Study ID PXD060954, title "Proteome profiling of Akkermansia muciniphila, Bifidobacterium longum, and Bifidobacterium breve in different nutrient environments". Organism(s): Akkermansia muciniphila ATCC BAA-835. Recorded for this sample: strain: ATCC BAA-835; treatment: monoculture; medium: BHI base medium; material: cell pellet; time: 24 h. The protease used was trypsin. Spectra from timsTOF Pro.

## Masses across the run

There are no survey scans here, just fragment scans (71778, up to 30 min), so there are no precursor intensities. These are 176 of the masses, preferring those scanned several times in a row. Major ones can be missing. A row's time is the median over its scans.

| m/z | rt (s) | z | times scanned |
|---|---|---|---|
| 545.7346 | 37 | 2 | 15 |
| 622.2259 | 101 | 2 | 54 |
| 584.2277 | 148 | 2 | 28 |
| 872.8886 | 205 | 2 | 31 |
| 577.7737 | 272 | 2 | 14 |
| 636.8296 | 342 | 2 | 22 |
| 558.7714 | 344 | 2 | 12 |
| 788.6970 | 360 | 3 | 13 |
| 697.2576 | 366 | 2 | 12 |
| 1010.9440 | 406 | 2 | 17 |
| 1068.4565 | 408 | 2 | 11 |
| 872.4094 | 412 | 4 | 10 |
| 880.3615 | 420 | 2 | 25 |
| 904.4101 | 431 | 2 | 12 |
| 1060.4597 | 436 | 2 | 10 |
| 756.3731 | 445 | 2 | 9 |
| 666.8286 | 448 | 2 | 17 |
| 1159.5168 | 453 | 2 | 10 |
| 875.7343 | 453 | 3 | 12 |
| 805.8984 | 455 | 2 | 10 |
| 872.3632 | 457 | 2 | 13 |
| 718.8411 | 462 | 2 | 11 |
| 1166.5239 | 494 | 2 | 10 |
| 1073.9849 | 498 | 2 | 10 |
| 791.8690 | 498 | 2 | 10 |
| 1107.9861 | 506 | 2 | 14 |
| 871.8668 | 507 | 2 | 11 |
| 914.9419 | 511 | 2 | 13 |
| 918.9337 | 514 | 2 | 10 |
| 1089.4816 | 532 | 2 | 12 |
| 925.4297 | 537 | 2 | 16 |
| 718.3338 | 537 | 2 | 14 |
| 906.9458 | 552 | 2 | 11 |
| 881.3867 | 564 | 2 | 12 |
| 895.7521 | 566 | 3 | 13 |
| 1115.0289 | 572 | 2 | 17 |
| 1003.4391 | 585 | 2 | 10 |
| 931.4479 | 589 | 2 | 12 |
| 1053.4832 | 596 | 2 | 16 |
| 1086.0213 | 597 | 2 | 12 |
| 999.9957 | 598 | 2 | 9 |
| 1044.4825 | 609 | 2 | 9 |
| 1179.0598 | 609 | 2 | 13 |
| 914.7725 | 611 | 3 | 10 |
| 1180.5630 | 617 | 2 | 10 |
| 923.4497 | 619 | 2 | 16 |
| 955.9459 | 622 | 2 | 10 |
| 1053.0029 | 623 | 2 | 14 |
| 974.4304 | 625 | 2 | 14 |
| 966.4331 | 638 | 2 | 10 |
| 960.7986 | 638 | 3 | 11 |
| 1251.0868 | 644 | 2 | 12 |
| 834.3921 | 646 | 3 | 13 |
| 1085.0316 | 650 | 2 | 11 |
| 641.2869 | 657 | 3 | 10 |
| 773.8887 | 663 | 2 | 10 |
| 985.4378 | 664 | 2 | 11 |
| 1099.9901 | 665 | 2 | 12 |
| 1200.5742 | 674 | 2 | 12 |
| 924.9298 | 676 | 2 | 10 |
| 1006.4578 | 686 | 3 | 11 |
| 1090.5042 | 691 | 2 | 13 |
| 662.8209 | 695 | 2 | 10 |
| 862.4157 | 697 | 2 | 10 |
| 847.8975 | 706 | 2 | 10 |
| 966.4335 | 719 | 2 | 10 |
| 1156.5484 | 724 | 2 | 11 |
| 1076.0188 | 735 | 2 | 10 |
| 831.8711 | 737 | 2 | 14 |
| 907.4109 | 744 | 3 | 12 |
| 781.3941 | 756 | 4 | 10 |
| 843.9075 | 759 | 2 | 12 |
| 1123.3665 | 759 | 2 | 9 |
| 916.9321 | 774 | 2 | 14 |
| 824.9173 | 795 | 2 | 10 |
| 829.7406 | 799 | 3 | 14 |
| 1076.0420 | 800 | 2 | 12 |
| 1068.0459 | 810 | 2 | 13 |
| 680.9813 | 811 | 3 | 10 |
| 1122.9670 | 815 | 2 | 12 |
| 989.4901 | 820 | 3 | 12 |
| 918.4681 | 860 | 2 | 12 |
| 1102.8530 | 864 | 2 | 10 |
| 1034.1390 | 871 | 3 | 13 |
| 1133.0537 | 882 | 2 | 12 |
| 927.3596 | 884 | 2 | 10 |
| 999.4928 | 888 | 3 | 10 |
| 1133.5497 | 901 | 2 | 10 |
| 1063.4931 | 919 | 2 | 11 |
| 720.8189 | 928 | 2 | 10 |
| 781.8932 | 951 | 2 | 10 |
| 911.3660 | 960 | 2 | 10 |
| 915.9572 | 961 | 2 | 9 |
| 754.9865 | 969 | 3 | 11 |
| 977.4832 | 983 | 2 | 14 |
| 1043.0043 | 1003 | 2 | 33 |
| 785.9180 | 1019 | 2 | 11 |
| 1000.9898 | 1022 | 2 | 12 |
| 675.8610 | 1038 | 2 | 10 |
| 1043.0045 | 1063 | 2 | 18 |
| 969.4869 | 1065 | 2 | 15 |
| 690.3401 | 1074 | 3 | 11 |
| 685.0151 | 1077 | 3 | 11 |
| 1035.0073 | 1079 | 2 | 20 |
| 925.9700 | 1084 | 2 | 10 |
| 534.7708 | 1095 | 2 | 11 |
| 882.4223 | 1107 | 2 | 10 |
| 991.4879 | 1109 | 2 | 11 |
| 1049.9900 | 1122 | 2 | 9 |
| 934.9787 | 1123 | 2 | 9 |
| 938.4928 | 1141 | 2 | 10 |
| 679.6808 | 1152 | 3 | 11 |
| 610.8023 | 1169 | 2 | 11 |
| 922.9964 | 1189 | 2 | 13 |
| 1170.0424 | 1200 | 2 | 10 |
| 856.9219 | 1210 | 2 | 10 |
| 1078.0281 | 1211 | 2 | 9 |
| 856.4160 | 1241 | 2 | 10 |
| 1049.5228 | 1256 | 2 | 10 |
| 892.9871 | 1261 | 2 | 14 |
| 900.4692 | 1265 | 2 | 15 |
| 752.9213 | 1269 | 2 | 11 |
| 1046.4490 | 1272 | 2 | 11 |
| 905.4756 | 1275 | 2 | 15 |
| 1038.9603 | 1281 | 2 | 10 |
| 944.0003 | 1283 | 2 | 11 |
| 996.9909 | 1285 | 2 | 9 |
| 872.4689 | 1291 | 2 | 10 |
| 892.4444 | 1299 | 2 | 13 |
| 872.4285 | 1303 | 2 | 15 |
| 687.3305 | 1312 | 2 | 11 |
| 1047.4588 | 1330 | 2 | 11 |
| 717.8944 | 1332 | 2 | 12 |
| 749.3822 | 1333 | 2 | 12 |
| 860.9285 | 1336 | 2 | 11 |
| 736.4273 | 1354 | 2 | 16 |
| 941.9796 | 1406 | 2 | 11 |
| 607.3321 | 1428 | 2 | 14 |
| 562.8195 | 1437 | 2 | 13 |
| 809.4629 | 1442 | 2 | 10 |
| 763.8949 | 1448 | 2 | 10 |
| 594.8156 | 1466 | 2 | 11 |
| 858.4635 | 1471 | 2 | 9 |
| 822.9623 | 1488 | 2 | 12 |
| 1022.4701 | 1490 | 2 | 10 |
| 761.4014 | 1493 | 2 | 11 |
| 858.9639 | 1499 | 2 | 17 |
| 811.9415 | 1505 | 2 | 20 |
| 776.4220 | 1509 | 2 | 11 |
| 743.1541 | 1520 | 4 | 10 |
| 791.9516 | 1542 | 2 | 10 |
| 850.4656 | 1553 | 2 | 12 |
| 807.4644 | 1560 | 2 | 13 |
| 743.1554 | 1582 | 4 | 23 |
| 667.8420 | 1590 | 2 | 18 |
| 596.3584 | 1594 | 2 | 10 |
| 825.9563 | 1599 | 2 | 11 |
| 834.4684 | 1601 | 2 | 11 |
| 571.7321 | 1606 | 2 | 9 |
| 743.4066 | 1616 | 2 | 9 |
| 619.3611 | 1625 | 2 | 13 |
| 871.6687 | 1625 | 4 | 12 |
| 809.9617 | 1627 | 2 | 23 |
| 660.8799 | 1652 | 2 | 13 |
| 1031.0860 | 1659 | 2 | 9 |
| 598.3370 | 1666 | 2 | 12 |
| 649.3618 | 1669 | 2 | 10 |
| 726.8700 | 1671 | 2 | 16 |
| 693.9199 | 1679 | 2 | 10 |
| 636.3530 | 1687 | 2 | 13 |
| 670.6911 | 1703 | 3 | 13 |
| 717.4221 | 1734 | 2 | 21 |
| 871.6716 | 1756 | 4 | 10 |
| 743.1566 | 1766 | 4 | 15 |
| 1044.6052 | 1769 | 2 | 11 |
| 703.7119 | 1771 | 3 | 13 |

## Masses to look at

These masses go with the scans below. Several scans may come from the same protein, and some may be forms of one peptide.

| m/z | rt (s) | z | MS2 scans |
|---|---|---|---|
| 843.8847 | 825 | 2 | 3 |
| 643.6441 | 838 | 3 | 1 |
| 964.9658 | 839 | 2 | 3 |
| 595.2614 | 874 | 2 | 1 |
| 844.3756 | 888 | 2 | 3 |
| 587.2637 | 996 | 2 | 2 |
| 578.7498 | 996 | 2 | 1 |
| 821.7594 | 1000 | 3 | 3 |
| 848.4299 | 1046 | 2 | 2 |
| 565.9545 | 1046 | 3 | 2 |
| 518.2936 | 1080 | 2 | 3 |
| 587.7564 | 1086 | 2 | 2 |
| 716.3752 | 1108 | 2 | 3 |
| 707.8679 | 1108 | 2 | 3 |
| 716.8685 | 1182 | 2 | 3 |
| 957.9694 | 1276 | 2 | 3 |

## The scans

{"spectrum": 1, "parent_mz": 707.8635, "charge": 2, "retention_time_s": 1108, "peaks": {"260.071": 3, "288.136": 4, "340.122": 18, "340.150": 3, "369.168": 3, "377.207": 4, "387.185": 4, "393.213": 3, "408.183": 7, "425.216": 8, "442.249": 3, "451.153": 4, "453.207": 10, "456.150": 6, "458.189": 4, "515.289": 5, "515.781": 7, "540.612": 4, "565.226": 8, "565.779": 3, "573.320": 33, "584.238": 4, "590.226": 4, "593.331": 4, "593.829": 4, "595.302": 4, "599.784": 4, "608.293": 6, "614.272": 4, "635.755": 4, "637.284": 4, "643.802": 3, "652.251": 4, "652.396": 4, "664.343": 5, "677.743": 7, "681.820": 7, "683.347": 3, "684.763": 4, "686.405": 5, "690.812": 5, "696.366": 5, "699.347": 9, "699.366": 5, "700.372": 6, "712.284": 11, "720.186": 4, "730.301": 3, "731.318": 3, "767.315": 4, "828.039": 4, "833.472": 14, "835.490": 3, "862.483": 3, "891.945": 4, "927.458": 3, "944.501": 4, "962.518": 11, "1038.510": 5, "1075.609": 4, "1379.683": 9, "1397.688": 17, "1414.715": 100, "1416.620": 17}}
Peak labels:
377.207  y3 +TEK
573.320  y5 +PV
686.405  y6 +I
833.472  y7 +F
962.518  y8 +E
1075.609  y9 +L
593.829  y10^2+ +Q[Ammonia-loss]
340.122  b3 +NNQ[Ammonia-loss]
453.207  b4 +L
1038.510  b9
944.501  y8-H2O
565.226  b5-NH3
712.284  b6-NH3
699.347  precursor-NH3^2+
1414.715  precursor
Suggested sequence: NNQ[Ammonia-loss]LEFIPVTEK
Match probability: 0.25
Lower-ranked matches: N[Ammonia-loss]NQLEFIPVTEK (0.25); NN[Ammonia-loss]QLEFIPVTEK (0.25)
These differ only in where the modification sits.
Source protein: Uncharacterized protein (Amuc_1144, B2UR85), if the peptide is right

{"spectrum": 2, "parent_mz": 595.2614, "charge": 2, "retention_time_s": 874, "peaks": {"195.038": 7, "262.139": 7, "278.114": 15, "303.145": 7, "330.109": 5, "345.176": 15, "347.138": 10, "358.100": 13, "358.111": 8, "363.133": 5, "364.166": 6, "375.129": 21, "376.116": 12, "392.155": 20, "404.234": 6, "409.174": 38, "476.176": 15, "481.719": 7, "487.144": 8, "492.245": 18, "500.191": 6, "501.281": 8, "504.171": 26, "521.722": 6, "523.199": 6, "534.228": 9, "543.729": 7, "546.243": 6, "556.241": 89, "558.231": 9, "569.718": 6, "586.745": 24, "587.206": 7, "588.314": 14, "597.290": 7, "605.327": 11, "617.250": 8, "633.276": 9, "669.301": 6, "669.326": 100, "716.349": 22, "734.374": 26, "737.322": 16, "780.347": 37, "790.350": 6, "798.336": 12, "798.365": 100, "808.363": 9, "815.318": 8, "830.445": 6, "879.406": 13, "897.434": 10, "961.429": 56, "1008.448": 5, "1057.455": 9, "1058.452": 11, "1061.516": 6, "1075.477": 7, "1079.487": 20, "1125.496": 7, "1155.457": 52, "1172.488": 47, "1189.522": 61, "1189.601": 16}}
Peak labels:
262.139  y2 +DK
409.174  y3 +M[Oxidation]
556.241  y4 +F
669.326  y5 +L
798.365  y6 +E
961.429  y7 +Y
1075.477  y8 +N
392.155  b3 +NNY
345.176  y3-CH4SO
492.245  y4-CH4SO
605.327  y5-CH4SO
734.374  y6-CH4SO
897.434  y7-CH4SO
1057.455  y8-H2O
1058.452  y8-NH3
375.129  b3-NH3
504.171  b4-NH3
617.250  b5-NH3
586.745  precursor-NH3^2+
1189.522  precursor
278.114  internal NY
Suggested sequence: NNYELFM[Oxidation]DK
Match probability: 0.99
Source protein: Uncharacterized protein (Amuc_1144, B2UR85)

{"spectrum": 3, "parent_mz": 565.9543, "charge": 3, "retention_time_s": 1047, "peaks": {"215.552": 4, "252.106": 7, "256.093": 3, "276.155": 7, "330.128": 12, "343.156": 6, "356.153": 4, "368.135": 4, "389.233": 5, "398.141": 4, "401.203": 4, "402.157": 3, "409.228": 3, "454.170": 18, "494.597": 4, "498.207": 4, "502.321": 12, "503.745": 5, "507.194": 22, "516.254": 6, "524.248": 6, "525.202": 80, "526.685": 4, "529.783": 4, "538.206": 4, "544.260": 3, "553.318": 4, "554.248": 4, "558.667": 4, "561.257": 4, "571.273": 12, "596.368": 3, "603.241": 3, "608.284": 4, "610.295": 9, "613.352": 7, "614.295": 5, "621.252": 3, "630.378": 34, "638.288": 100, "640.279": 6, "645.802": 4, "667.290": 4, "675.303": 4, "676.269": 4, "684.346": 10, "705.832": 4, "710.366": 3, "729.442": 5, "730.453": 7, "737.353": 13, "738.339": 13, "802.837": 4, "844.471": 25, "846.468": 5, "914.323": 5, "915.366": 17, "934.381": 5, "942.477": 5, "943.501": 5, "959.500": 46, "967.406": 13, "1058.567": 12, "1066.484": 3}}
Peak labels:
276.155  y2 +EK
389.233  y3 +L
502.321  y4 +I
630.378  y5 +Q
729.442  y6 +V
844.471  y7 +D
959.500  y8 +D
1058.567  y9 +V
529.783  y9^2+
252.106  b2 +NH
454.170  b4 +DS
525.202  b5 +A
638.288  b6 +I
737.353  b7 +V
967.406  b9 +DD
1066.484  b10 +V
613.352  y5-NH3
942.477  y8-NH3
507.194  b5-H2O
621.252  b6-NH3
645.802  b12-NH3^2+
610.295  a6
330.128  internal VDD
343.156  internal DVQ
Suggested sequence: NHDSAIVDDVQILEK
Match probability: 0.99
Source protein: Uncharacterized protein (Amuc_1144, B2UR85)

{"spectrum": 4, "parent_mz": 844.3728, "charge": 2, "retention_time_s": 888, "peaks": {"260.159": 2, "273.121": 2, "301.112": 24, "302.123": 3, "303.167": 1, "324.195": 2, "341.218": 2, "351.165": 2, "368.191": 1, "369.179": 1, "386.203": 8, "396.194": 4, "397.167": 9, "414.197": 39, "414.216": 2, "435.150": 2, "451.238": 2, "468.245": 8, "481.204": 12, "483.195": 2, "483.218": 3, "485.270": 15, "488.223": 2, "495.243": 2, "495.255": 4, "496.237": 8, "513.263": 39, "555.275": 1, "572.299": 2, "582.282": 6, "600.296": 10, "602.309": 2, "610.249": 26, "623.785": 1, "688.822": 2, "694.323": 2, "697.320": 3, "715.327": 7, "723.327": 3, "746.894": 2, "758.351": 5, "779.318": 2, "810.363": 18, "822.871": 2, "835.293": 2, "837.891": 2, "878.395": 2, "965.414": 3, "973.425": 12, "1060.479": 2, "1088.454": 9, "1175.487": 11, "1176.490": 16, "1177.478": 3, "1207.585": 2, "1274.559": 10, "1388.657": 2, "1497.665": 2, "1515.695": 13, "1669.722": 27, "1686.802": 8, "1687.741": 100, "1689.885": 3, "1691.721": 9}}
Peak labels:
481.204  y4
610.249  y5 +E
723.327  y6 +I
810.363  y7 +S
973.425  y8 +Y
1088.454  y9 +D
1175.487  y10 +S
1274.559  y11 +V
694.323  y12^2+ +L
1515.695  y13 +Q
758.351  y13^2+
301.112  b3 +N[Deamidated]GQ
414.197  b4 +L
513.263  b5 +V
600.296  b6 +S
715.327  b7 +D
878.395  b8 +Y
965.414  b9 +S
303.167  y3-H2O
1497.665  y13-H2O
397.167  b4-NH3
495.255  b5-H2O
496.237  b5-NH3
582.282  b6-H2O
697.320  b7-H2O
1060.479  b10-H2O
273.121  a3
386.203  a4
485.270  a5
572.299  a6
1687.741  precursor
341.218  internal QLV
1176.490  y10 isotope
Suggested sequence: N[Deamidated]GQLVSDYSIEC[Carbamidomethyl]SSK
Match probability: 0.95
Source protein: Uncharacterized protein (Amuc_1144, B2UR85)

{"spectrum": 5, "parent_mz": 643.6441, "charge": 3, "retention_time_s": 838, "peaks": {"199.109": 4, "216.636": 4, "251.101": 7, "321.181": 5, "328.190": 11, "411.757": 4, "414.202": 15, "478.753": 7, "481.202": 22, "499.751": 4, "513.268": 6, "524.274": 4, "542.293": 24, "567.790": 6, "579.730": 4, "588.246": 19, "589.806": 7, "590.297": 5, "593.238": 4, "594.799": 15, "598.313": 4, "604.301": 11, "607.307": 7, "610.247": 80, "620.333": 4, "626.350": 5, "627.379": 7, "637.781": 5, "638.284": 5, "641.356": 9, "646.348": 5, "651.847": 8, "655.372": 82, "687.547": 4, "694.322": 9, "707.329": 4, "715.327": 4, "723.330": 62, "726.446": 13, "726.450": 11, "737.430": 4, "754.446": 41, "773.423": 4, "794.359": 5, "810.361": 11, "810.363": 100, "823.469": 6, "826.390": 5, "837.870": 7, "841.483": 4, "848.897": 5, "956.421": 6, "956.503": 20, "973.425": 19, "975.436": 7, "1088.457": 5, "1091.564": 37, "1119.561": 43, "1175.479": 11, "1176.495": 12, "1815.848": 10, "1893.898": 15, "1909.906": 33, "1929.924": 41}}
Against scan 4, this peptide measures about 241.18 Da heavier. The peaks in common include that scan's y4, y5, y6, y7, y8, y9, y10 and y12^2+. Moved by the same mass: that scan's b3 to 542.293 (b5 here), b4 to 655.372 (b6 here), b5 to 754.446 (b7 here), b6 to 841.483 (b8 here), b7 to 956.503 (b9 here).
Peak labels:
321.181  y3 +SSK
481.202  y4 +C[Carbamidomethyl]
610.247  y5 +E
723.330  y6 +I
810.363  y7 +S
973.425  y8 +Y
1088.457  y9 +D
1175.479  y10 +S
588.246  y10^2+
637.781  y11^2+ +V
694.322  y12^2+ +L
1815.848  y16
542.293  b5
655.372  b6 +L
328.190  b6^2+
754.446  b7 +V
841.483  b8 +S
956.503  b9 +D
478.753  b9^2+
1119.561  b10 +Y
579.730  y10-NH3^2+
199.109  b4-NH3^2+
524.274  b5-H2O
823.469  b8-H2O
594.799  b11-H2O^2+
627.379  a6
726.450  a7
1091.564  a10
251.101  internal YS
638.284  y11^2+ isotope
Suggested sequence: LKN[Deamidated]GQLVSDYSIEC[Carbamidomethyl]SSK
Match probability: 0.90
Source protein: Uncharacterized protein (Amuc_1144, B2UR85)

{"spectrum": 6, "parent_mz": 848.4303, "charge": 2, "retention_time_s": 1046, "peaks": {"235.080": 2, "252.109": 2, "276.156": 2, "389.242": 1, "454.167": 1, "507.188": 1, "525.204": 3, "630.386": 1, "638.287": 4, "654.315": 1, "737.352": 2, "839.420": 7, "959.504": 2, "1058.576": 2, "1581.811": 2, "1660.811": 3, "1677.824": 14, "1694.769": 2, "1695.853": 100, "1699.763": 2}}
Same neutral mass as scan 3, at another charge and at about the same time. The peaks in common include that scan's b5, b6, b7, y2, y3, y5, y8 and y9.
Peak labels:
276.156  y2 +EK
389.242  y3 +L
630.386  y5 +QI
959.504  y8 +DDV
1058.576  y9 +V
1581.811  y14
252.109  b2 +NH
454.167  b4 +DS
525.204  b5 +A
638.287  b6 +I
737.352  b7 +V
654.315  b12^2+
235.080  b2-NH3
507.188  b5-H2O
839.420  precursor-H2O^2+
1695.853  precursor
Suggested sequence: NHDSAIVDDVQILEK
Match probability: 0.99
Source protein: Uncharacterized protein (Amuc_1144, B2UR85)

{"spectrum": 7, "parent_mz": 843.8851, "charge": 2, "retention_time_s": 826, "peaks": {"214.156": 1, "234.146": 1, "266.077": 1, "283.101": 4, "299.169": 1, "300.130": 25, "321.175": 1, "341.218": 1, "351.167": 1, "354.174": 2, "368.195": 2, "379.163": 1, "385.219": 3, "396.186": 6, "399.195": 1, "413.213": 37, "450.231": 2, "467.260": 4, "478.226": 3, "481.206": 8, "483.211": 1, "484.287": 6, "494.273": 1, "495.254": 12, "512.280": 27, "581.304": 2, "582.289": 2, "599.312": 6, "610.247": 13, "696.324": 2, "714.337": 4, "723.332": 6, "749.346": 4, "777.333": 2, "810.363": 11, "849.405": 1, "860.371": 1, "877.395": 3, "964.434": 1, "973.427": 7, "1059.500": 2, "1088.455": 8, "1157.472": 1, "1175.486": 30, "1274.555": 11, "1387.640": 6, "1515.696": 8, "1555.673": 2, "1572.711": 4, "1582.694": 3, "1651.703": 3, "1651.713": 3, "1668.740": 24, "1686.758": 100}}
Relative to scan 4, the neutral mass is about 0.98 Da lighter. The peaks in common include that scan's y5, y6, y7, y8, y9, y10, y11 and y13. Moved by the same mass: that scan's b3 to 300.130, b4 to 413.213, b5 to 512.280, b6 to 599.312, b7 to 714.337.
Peak labels:
234.146  y2 +SK
321.175  y3 +S
481.206  y4 +C[Carbamidomethyl]
610.247  y5 +E
723.332  y6 +I
810.363  y7 +S
973.427  y8 +Y
1088.455  y9 +D
1175.486  y10 +S
1274.555  y11 +V
1387.640  y12 +L
1515.696  y13 +Q
1572.711  y14 +G
300.130  b3 +NGQ
413.213  b4 +L
512.280  b5 +V
599.312  b6 +S
714.337  b7 +D
877.395  b8 +Y
964.434  b9 +S
1157.472  y10-H2O
749.346  y13-H2O^2+
1555.673  y14-NH3
283.101  b3-NH3
396.186  b4-NH3
494.273  b5-H2O
495.254  b5-NH3
581.304  b6-H2O
582.289  b6-NH3
696.324  b7-H2O
860.371  b8-NH3
1059.500  b10-H2O
385.219  a4
484.287  a5
849.405  a8
1686.758  precursor
299.169  internal GQL
341.218  internal QLV
Suggested sequence: NGQLVSDYSIEC[Carbamidomethyl]SSK
Match probability: 0.99
Source protein: Uncharacterized protein (Amuc_1144, B2UR85)

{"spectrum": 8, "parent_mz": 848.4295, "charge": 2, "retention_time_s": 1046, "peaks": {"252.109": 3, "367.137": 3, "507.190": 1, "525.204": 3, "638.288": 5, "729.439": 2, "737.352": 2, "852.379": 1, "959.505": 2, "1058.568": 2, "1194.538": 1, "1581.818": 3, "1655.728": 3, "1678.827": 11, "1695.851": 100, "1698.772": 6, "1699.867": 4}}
Same precursor as scan 6 and at about the same time. Shared peaks include scan 6's b2, b5, b6, b7, y8, y9 and y14.
Peak labels:
729.439  y6
959.505  y8 +DD
1058.568  y9 +V
1581.818  y14
252.109  b2 +NH
367.137  b3 +D
525.204  b5 +SA
638.288  b6 +I
737.352  b7 +V
852.379  b8 +D
1194.538  b11 +DVQ
507.190  b5-H2O
1695.851  precursor
Suggested sequence: NHDSAIVDDVQILEK
Match probability: 0.99
Source protein: Uncharacterized protein (Amuc_1144, B2UR85)

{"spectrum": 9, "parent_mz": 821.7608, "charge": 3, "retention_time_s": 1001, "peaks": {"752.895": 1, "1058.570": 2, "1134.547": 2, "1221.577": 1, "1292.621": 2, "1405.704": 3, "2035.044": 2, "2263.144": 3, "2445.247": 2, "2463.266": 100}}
Relative to scan 6, this peptide measures about 767.41 Da heavier. Recurring here: scan 6's y9. Moved by the same mass: that scan's b4 to 1221.577 (b11 here), b5 to 1292.621 (b12 here), b6 to 1405.704 (b13 here).
Peak labels:
1058.570  y9
2035.044  y18
2263.144  y20 +VE
1134.547  b10
1221.577  b11 +S
1292.621  b12 +A
1405.704  b13 +I
752.895  b14^2+ +V
2463.266  precursor
Suggested sequence: TVVEPNKNHDSAIVDDVQILEK
Match probability: 0.90
Source protein: Uncharacterized protein (Amuc_1144, B2UR85)

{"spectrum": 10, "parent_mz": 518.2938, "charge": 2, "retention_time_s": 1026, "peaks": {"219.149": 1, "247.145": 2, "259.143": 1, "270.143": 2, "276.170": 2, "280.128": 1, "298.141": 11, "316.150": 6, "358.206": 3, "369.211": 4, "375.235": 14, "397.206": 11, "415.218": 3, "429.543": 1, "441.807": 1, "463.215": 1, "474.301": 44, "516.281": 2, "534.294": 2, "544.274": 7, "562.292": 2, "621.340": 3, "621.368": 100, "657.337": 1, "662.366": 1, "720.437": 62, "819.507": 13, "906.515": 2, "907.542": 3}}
Peak labels:
276.170  y2 +TR
375.235  y3 +V
474.301  y4 +V
621.368  y5 +F
720.437  y6 +V
819.507  y7 +V
316.150  b3 +ESV
415.218  b4 +V
562.292  b5 +F
259.143  y2-NH3
358.206  y3-NH3
298.141  b3-H2O
397.206  b4-H2O
544.274  b5-H2O
534.294  a5
219.149  internal VF-CO
247.145  internal VF
Suggested sequence: ESVVFVVTR
Match probability: 0.99
Source protein: Uncharacterized protein (Amuc_1144, B2UR85)

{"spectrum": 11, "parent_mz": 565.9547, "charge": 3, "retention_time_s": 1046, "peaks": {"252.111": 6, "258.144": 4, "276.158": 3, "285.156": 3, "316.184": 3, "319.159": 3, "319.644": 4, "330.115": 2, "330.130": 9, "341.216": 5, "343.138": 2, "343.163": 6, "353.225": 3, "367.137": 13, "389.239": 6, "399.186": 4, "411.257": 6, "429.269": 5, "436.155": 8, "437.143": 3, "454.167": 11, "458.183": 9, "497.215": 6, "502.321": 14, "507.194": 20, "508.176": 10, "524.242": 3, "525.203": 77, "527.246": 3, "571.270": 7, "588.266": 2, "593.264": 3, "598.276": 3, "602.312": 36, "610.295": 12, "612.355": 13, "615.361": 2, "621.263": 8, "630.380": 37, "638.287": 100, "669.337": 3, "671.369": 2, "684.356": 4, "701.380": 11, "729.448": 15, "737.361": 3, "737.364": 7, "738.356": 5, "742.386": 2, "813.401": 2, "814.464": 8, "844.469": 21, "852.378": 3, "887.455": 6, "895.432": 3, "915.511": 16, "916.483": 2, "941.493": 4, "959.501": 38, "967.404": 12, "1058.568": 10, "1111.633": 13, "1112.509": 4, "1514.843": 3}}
The same precursor as scan 3 and at about the same time. Shared peaks include that scan's y2, y3, y4, y5, y6, y7, y8 and y9.
Peak labels:
276.158  y2 +EK
389.239  y3 +L
502.321  y4 +I
630.380  y5 +Q
729.448  y6 +V
844.469  y7 +D
959.501  y8 +D
1058.568  y9 +V
252.111  b2 +NH
367.137  b3 +D
454.167  b4 +S
525.203  b5 +A
638.287  b6 +I
319.644  b6^2+
737.361  b7 +V
852.378  b8 +D
967.404  b9 +D
258.144  y2-H2O
941.493  y8-H2O
436.155  b4-H2O
437.143  b4-NH3
507.194  b5-H2O
508.176  b5-NH3
621.263  b6-NH3
610.295  a6
330.130  internal VDD
341.216  internal VQI
343.163  internal DVQ
458.183  internal DDVQ
Suggested sequence: NHDSAIVDDVQILEK
Match probability: 0.99
Source protein: Uncharacterized protein (Amuc_1144, B2UR85)

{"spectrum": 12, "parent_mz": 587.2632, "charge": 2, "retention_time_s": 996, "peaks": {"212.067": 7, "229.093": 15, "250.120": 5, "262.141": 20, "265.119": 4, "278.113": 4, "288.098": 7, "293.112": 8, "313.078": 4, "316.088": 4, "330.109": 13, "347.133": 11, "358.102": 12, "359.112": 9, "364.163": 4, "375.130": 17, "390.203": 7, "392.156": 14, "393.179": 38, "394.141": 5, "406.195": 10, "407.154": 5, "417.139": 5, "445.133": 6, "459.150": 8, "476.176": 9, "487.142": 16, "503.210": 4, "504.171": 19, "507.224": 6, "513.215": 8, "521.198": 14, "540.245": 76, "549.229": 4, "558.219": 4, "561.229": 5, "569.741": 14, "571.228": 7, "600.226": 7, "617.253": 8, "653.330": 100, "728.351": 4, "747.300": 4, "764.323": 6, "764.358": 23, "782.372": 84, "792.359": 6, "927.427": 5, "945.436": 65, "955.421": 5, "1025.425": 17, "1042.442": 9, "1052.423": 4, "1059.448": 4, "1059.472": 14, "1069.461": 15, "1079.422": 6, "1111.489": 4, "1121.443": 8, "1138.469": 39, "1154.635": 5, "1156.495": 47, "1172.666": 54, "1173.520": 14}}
Against scan 2, this peptide measures about 16.00 Da lighter. Shared peaks include that scan's b3 and y2. Moved by the same mass: scan 2's y3 to 393.179, y4 to 540.245, y5 to 653.330, y6 to 782.372, y7 to 945.436.
Peak labels:
262.141  y2 +DK
393.179  y3 +M
540.245  y4 +F
653.330  y5 +L
782.372  y6 +E
945.436  y7 +Y
1059.472  y8 +N
229.093  b2 +NN
392.156  b3 +Y
521.198  b4 +E
764.358  y6-H2O
927.427  y7-H2O
1042.442  y8-NH3
212.067  b2-NH3
375.130  b3-NH3
504.171  b4-NH3
617.253  b5-NH3
764.323  b6-NH3
364.163  a3
1173.520  precursor
250.120  internal NY-CO
265.119  internal YE-CO
278.113  internal NY
293.112  internal YE
390.203  internal ELF
394.141  internal FMD
406.195  internal YEL
407.154  internal NYE
507.224  internal LFMD
Suggested sequence: NNYELFMDK
Match probability: 0.99
Source protein: Uncharacterized protein (Amuc_1144, B2UR85)

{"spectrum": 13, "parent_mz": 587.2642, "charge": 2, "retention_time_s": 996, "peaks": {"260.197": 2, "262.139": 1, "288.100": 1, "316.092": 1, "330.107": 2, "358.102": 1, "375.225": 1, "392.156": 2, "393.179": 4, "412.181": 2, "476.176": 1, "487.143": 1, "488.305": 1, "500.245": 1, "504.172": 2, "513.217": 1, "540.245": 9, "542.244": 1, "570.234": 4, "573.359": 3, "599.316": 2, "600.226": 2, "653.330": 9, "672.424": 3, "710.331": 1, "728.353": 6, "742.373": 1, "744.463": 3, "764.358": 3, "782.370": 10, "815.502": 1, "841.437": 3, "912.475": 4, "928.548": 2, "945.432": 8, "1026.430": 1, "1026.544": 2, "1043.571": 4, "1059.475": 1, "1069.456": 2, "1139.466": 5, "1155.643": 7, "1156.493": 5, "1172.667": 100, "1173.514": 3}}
The same precursor as scan 12 and at about the same time. Shared peaks include that scan's b3, y2, y3, y4, y5, y6, y7 and y8.
Peak labels:
262.139  y2 +DK
393.179  y3 +M
540.245  y4 +F
653.330  y5 +L
782.370  y6 +E
945.432  y7 +Y
1059.475  y8 +N
392.156  b3 +NNY
764.358  y6-H2O
504.172  b4-NH3
1173.514  precursor
Suggested sequence: NNYELFMDK
Match probability: 0.99
Source protein: Uncharacterized protein (Amuc_1144, B2UR85)

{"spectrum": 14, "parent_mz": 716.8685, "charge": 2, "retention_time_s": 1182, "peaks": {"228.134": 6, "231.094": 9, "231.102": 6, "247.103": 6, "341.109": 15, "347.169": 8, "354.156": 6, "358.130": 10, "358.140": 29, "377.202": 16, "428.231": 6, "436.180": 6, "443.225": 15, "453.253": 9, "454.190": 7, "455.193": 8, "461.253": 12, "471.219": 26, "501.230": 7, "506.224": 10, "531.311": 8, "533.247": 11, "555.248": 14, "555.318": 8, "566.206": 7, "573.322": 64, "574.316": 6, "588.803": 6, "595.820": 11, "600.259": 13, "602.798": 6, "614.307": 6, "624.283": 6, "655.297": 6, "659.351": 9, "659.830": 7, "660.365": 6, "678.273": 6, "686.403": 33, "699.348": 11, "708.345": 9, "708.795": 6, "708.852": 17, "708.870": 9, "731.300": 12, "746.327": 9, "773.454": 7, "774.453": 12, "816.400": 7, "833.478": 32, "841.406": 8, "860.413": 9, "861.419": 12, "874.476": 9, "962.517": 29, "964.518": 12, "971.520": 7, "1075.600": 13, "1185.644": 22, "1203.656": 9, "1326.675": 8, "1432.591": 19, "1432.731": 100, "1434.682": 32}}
Peak labels:
377.202  y3 +TEK
573.322  y5 +PV
686.403  y6 +I
833.478  y7 +F
962.517  y8 +E
1075.600  y9 +L
1203.656  y10 +Q
659.351  y11^2+ +N
358.140  b3 +N[Deamidated]NQ
471.219  b4 +L
600.259  b5 +E
860.413  b7 +FI
555.318  y5-H2O
1185.644  y10-H2O
341.109  b3-NH3
454.190  b4-NH3
443.225  a4
1432.731  precursor
Suggested sequence: N[Deamidated]NQLEFIPVTEK
Match probability: 0.60
Lower-ranked matches: NN[Deamidated]QLEFIPVTEK (0.35)
These differ only in where the modification sits.
Source protein: Uncharacterized protein (Amuc_1144, B2UR85)

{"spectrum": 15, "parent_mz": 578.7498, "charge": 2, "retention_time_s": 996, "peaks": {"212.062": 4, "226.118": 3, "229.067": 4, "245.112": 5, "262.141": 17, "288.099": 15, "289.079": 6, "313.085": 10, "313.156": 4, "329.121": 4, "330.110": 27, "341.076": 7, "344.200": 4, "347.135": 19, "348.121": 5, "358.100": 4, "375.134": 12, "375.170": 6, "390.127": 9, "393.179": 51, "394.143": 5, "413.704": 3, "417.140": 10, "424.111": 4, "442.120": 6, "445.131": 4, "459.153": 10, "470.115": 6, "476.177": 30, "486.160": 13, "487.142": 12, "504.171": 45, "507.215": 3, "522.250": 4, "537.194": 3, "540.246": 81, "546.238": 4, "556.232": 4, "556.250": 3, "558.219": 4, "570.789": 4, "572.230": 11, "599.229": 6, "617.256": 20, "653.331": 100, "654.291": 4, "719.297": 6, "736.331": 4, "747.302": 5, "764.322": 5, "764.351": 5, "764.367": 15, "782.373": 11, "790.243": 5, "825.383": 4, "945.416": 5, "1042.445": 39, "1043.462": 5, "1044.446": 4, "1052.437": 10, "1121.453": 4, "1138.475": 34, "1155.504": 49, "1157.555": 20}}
Peak labels:
262.141  y2 +DK
393.179  y3 +M
540.246  y4 +F
653.331  y5 +L
782.373  y6 +E
1042.445  y8 +N[Ammonia-loss]Y
375.134  b3 +NN[Ammonia-loss]Y
504.171  b4 +E
617.256  b5 +L
764.322  b6 +F
245.112  y2-NH3
375.170  y3-H2O
764.367  y6-H2O
358.100  b3-NH3
486.160  b4-H2O
487.142  b4-NH3
747.302  b6-NH3
347.135  a3
476.177  a4
736.331  a6
390.127  internal N[Ammonia-loss]YE
394.143  internal FMD
Suggested sequence: NN[Ammonia-loss]YELFMDK
Match probability: 0.40
Lower-ranked matches: N[Ammonia-loss]NYELFMDK (0.30)
These differ only in where the modification sits.
Source protein: Uncharacterized protein (Amuc_1144, B2UR85), if the peptide is right

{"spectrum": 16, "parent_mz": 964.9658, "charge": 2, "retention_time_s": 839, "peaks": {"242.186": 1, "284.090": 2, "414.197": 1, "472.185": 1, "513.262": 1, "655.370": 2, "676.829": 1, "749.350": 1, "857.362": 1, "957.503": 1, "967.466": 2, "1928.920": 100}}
Peak labels:
242.186  b2 +LK
655.370  b6
749.350  y13-H2O^2+
1928.920  precursor
Suggested sequence: LKN[Deamidated]GQLVSDYSIEC[Carbamidomethyl]SSK
Match probability: 0.45
Source protein: Uncharacterized protein (Amuc_1144, B2UR85), if the peptide is right

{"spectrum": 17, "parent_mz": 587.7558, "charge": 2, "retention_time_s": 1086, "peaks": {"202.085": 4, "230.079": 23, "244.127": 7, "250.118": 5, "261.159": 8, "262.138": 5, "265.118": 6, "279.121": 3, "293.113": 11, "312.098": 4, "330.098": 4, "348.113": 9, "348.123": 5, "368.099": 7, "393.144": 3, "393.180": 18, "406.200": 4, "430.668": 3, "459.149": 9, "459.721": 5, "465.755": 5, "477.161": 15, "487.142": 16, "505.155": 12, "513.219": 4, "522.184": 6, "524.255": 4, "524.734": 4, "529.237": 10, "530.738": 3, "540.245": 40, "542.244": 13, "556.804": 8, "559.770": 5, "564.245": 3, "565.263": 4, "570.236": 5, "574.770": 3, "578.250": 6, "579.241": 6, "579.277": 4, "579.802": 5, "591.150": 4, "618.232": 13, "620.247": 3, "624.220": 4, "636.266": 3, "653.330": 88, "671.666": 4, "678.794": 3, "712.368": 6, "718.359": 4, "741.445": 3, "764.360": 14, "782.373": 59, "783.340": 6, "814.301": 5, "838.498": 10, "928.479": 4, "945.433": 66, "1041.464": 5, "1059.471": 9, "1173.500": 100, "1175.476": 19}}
Against scan 13, this peptide measures about 0.98 Da heavier. Shared peaks include scan 13's y2, y3, y4, y5, y6 and y7. Shifted by that mass: scan 13's b3 to 393.144.
Peak labels:
262.138  y2 +DK
393.180  y3 +M
540.245  y4 +F
653.330  y5 +L
782.373  y6 +E
945.433  y7 +Y
530.738  y8^2+ +N[Deamidated]
230.079  b2 +NN[Deamidated]
393.144  b3 +Y
522.184  b4 +E
244.127  y2-H2O
764.360  y6-H2O
505.155  b4-NH3
618.232  b5-NH3
202.085  a2
579.241  precursor-NH3^2+
261.159  internal LF
265.118  internal YE-CO
293.113  internal YE
406.200  internal YEL
Suggested sequence: NN[Deamidated]YELFMDK
Match probability: 0.70
Lower-ranked matches: N[Deamidated]NYELFMDK (0.30)
These differ only in where the modification sits.
Source protein: Uncharacterized protein (Amuc_1144, B2UR85)

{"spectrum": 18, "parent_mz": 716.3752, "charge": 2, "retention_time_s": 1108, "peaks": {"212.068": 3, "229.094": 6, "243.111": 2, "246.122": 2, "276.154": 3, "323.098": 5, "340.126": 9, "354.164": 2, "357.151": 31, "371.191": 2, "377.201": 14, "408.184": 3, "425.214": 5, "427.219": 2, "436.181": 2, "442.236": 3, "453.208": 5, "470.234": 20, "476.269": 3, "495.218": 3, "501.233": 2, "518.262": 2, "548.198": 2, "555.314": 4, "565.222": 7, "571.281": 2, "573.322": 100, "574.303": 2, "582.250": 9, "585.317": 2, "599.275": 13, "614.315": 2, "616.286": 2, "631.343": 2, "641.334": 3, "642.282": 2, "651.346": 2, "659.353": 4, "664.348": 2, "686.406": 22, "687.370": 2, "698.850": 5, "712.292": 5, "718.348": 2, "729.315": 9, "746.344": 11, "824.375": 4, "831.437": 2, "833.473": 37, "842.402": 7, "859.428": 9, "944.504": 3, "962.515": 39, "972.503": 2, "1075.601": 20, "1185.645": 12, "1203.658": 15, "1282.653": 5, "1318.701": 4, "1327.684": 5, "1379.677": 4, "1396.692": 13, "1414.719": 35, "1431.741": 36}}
Peak labels:
276.154  y2 +EK
377.201  y3 +T
476.269  y4 +V
573.322  y5 +P
686.406  y6 +I
833.473  y7 +F
962.515  y8 +E
1075.601  y9 +L
1203.658  y10 +Q
659.353  y11^2+ +N
229.094  b2 +NN
357.151  b3 +Q
470.234  b4 +L
599.275  b5 +E
746.344  b6 +F
859.428  b7 +I
555.314  y5-H2O
944.504  y8-H2O
1185.645  y10-H2O
212.068  b2-NH3
340.126  b3-NH3
453.208  b4-NH3
582.250  b5-NH3
729.315  b6-NH3
842.402  b7-NH3
442.236  a4
571.281  a5
718.348  a6
831.437  a7
1431.741  precursor
371.191  internal QLE
427.219  internal PVTE
518.262  internal QLEF
Suggested sequence: NNQLEFIPVTEK
Match probability: 0.99
Source protein: Uncharacterized protein (Amuc_1144, B2UR85)

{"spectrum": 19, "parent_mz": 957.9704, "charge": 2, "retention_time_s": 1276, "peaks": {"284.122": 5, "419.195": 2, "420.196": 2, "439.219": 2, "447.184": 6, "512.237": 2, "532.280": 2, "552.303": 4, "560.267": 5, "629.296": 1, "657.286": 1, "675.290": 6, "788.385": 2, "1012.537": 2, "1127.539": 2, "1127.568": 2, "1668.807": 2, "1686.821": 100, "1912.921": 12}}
Peak labels:
439.219  y3 +EYK
552.303  y4 +I
1012.537  y8
1127.568  y9 +D
1686.821  y14
512.237  b5
788.385  b7 +YI
1668.807  y14-H2O
657.286  b6-H2O
284.122  internal PGE
Suggested sequence: DIPGEYIDSPYIIEYK
Match probability: 0.90
Source protein: Uncharacterized protein (Amuc_1144, B2UR85)

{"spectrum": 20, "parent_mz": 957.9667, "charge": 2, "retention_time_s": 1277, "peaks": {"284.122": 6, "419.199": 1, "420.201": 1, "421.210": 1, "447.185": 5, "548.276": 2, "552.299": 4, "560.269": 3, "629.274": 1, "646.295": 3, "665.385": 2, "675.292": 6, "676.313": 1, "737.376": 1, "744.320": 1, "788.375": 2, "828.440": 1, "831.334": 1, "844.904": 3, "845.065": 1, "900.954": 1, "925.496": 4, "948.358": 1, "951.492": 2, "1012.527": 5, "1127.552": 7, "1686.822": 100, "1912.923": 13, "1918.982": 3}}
Same precursor as scan 19 and at about the same time. Shared peaks include that scan's b7, y4, y8, y9 and y14.
Peak labels:
552.299  y4
665.385  y5 +I
828.440  y6 +Y
925.496  y7 +P
1012.527  y8 +S
1127.552  y9 +D
1686.822  y14
675.292  b6
788.375  b7 +I
421.210  y3-H2O
284.122  internal PGE
447.185  internal PGEY
560.269  internal PGEYI
Suggested sequence: DIPGEYIDSPYIIEYK
Match probability: 0.99
Source protein: Uncharacterized protein (Amuc_1144, B2UR85)

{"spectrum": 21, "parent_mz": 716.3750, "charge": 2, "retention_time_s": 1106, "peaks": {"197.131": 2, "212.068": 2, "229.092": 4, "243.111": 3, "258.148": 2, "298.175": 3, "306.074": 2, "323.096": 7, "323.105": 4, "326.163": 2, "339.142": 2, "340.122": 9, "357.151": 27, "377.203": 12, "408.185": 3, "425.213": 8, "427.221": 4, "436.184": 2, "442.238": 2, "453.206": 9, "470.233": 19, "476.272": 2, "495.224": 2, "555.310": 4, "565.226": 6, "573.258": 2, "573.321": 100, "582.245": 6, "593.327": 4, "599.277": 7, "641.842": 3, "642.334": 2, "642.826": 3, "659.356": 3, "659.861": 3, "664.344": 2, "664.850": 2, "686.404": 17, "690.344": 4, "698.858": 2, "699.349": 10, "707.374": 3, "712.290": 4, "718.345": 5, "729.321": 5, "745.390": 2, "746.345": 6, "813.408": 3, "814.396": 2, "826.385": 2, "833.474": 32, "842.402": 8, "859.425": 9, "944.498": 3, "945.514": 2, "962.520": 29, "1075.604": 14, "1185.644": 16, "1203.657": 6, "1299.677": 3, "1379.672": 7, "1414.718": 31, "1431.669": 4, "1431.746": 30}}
Same precursor as scan 18 and at about the same time. Shared peaks include scan 18's y4, y5, y6, y7, y8, y9, y10 and y11^2+.
Peak labels:
377.203  y3 +TEK
476.272  y4 +V
573.321  y5 +P
686.404  y6 +I
833.474  y7 +F
962.520  y8 +E
1075.604  y9 +L
1203.657  y10 +Q
659.356  y11^2+ +N
229.092  b2 +NN
357.151  b3 +Q
470.233  b4 +L
599.277  b5 +E
746.345  b6 +F
859.425  b7 +I
258.148  y2-H2O
555.310  y5-H2O
944.498  y8-H2O
1185.644  y10-H2O
593.327  y10-H2O^2+
1299.677  y11-H2O
212.068  b2-NH3
339.142  b3-H2O
340.122  b3-NH3
453.206  b4-NH3
582.245  b5-NH3
729.321  b6-NH3
842.402  b7-NH3
442.238  a4
718.345  a6
707.374  precursor-H2O^2+
1431.746  precursor
298.175  internal PVT
427.221  internal PVTE
659.861  y11^2+ isotope
Suggested sequence: NNQLEFIPVTEK
Match probability: 0.99
Source protein: Uncharacterized protein (Amuc_1144, B2UR85)

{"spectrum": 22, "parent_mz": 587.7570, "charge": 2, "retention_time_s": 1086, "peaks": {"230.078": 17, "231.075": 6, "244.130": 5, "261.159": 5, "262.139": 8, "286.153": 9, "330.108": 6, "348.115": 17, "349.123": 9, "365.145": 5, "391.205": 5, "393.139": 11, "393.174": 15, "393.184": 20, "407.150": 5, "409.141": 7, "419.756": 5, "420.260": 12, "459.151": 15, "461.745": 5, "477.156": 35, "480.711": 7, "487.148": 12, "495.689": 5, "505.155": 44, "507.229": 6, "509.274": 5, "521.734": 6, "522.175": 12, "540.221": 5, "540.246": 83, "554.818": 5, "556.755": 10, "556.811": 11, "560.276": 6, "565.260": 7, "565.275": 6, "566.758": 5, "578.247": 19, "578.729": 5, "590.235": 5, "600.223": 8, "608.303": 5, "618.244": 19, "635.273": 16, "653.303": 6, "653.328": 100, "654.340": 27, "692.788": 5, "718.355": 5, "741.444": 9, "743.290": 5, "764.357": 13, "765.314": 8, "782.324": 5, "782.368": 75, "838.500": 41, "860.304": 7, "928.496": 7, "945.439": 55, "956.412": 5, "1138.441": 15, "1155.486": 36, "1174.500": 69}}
Relative to scan 13, the neutral mass is about 0.99 Da heavier. Shared peaks include scan 13's y2, y3, y4, y5, y6 and y7. Shifted by that mass: scan 13's b3 to 393.139.
Peak labels:
262.139  y2 +DK
393.184  y3 +M
540.246  y4 +F
653.328  y5 +L
782.368  y6 +E
945.439  y7 +Y
230.078  b2 +NN[Deamidated]
393.139  b3 +Y
522.175  b4 +E
635.273  b5 +L
782.324  b6 +F
244.130  y2-H2O
764.357  y6-H2O
521.734  y8-H2O^2+
505.155  b4-NH3
618.244  b5-NH3
765.314  b6-NH3
365.145  a3
1174.500  precursor
261.159  internal LF
507.229  internal LFMD
Suggested sequence: NN[Deamidated]YELFMDK
Match probability: 0.75
Lower-ranked matches: N[Deamidated]NYELFMDK (0.25)
These differ only in where the modification sits.
Source protein: Uncharacterized protein (Amuc_1144, B2UR85)

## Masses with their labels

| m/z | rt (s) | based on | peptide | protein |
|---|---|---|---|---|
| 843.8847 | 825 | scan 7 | NGQLVSDYSIEC[Carbamidomethyl]SSK | Uncharacterized protein (B2UR85) |
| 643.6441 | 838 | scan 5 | LKN[Deamidated]GQLVSDYSIEC[Carbamidomethyl]SSK | Uncharacterized protein (B2UR85) |
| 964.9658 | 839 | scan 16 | LKN[Deamidated]GQLVSDYSIEC[Carbamidomethyl]SSK (only a guess) | Uncharacterized protein (B2UR85), if the peptide is right |
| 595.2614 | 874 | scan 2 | NNYELFM[Oxidation]DK | Uncharacterized protein (B2UR85) |
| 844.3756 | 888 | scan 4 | N[Deamidated]GQLVSDYSIEC[Carbamidomethyl]SSK | Uncharacterized protein (B2UR85) |
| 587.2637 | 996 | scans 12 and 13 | NNYELFMDK | Uncharacterized protein (B2UR85) |
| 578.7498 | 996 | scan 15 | NN[Ammonia-loss]YELFMDK (only a guess) | Uncharacterized protein (B2UR85), if the peptide is right |
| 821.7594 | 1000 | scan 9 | TVVEPNKNHDSAIVDDVQILEK | Uncharacterized protein (B2UR85) |
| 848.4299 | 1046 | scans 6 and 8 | NHDSAIVDDVQILEK | Uncharacterized protein (B2UR85) |
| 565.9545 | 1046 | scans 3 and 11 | NHDSAIVDDVQILEK | Uncharacterized protein (B2UR85) |
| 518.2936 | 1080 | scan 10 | ESVVFVVTR | Uncharacterized protein (B2UR85) |
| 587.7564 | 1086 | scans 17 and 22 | NN[Deamidated]YELFMDK (site uncertain) | Uncharacterized protein (B2UR85) |
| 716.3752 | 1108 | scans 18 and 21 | NNQLEFIPVTEK | Uncharacterized protein (B2UR85) |
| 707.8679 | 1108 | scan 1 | NNQ[Ammonia-loss]LEFIPVTEK (only a guess) | Uncharacterized protein (B2UR85), if the peptide is right |
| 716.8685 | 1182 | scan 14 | N[Deamidated]NQLEFIPVTEK (site uncertain) | Uncharacterized protein (B2UR85) |
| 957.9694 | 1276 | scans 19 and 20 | DIPGEYIDSPYIIEYK | Uncharacterized protein (B2UR85) |

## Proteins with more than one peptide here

- Scans 2, 3, 4, 5, 6, 7, 8, 9, 10, 11, 12, 13, 14, 17, 18, 19, 20, 21 and 22: 8 peptides of Uncharacterized protein (Amuc_1144, B2UR85). These scans cover residues 23-44, 64-79, 91-99, 101-121 and 140-156 of its 192 residues. Scans 1, 15 and 16 may belong here too.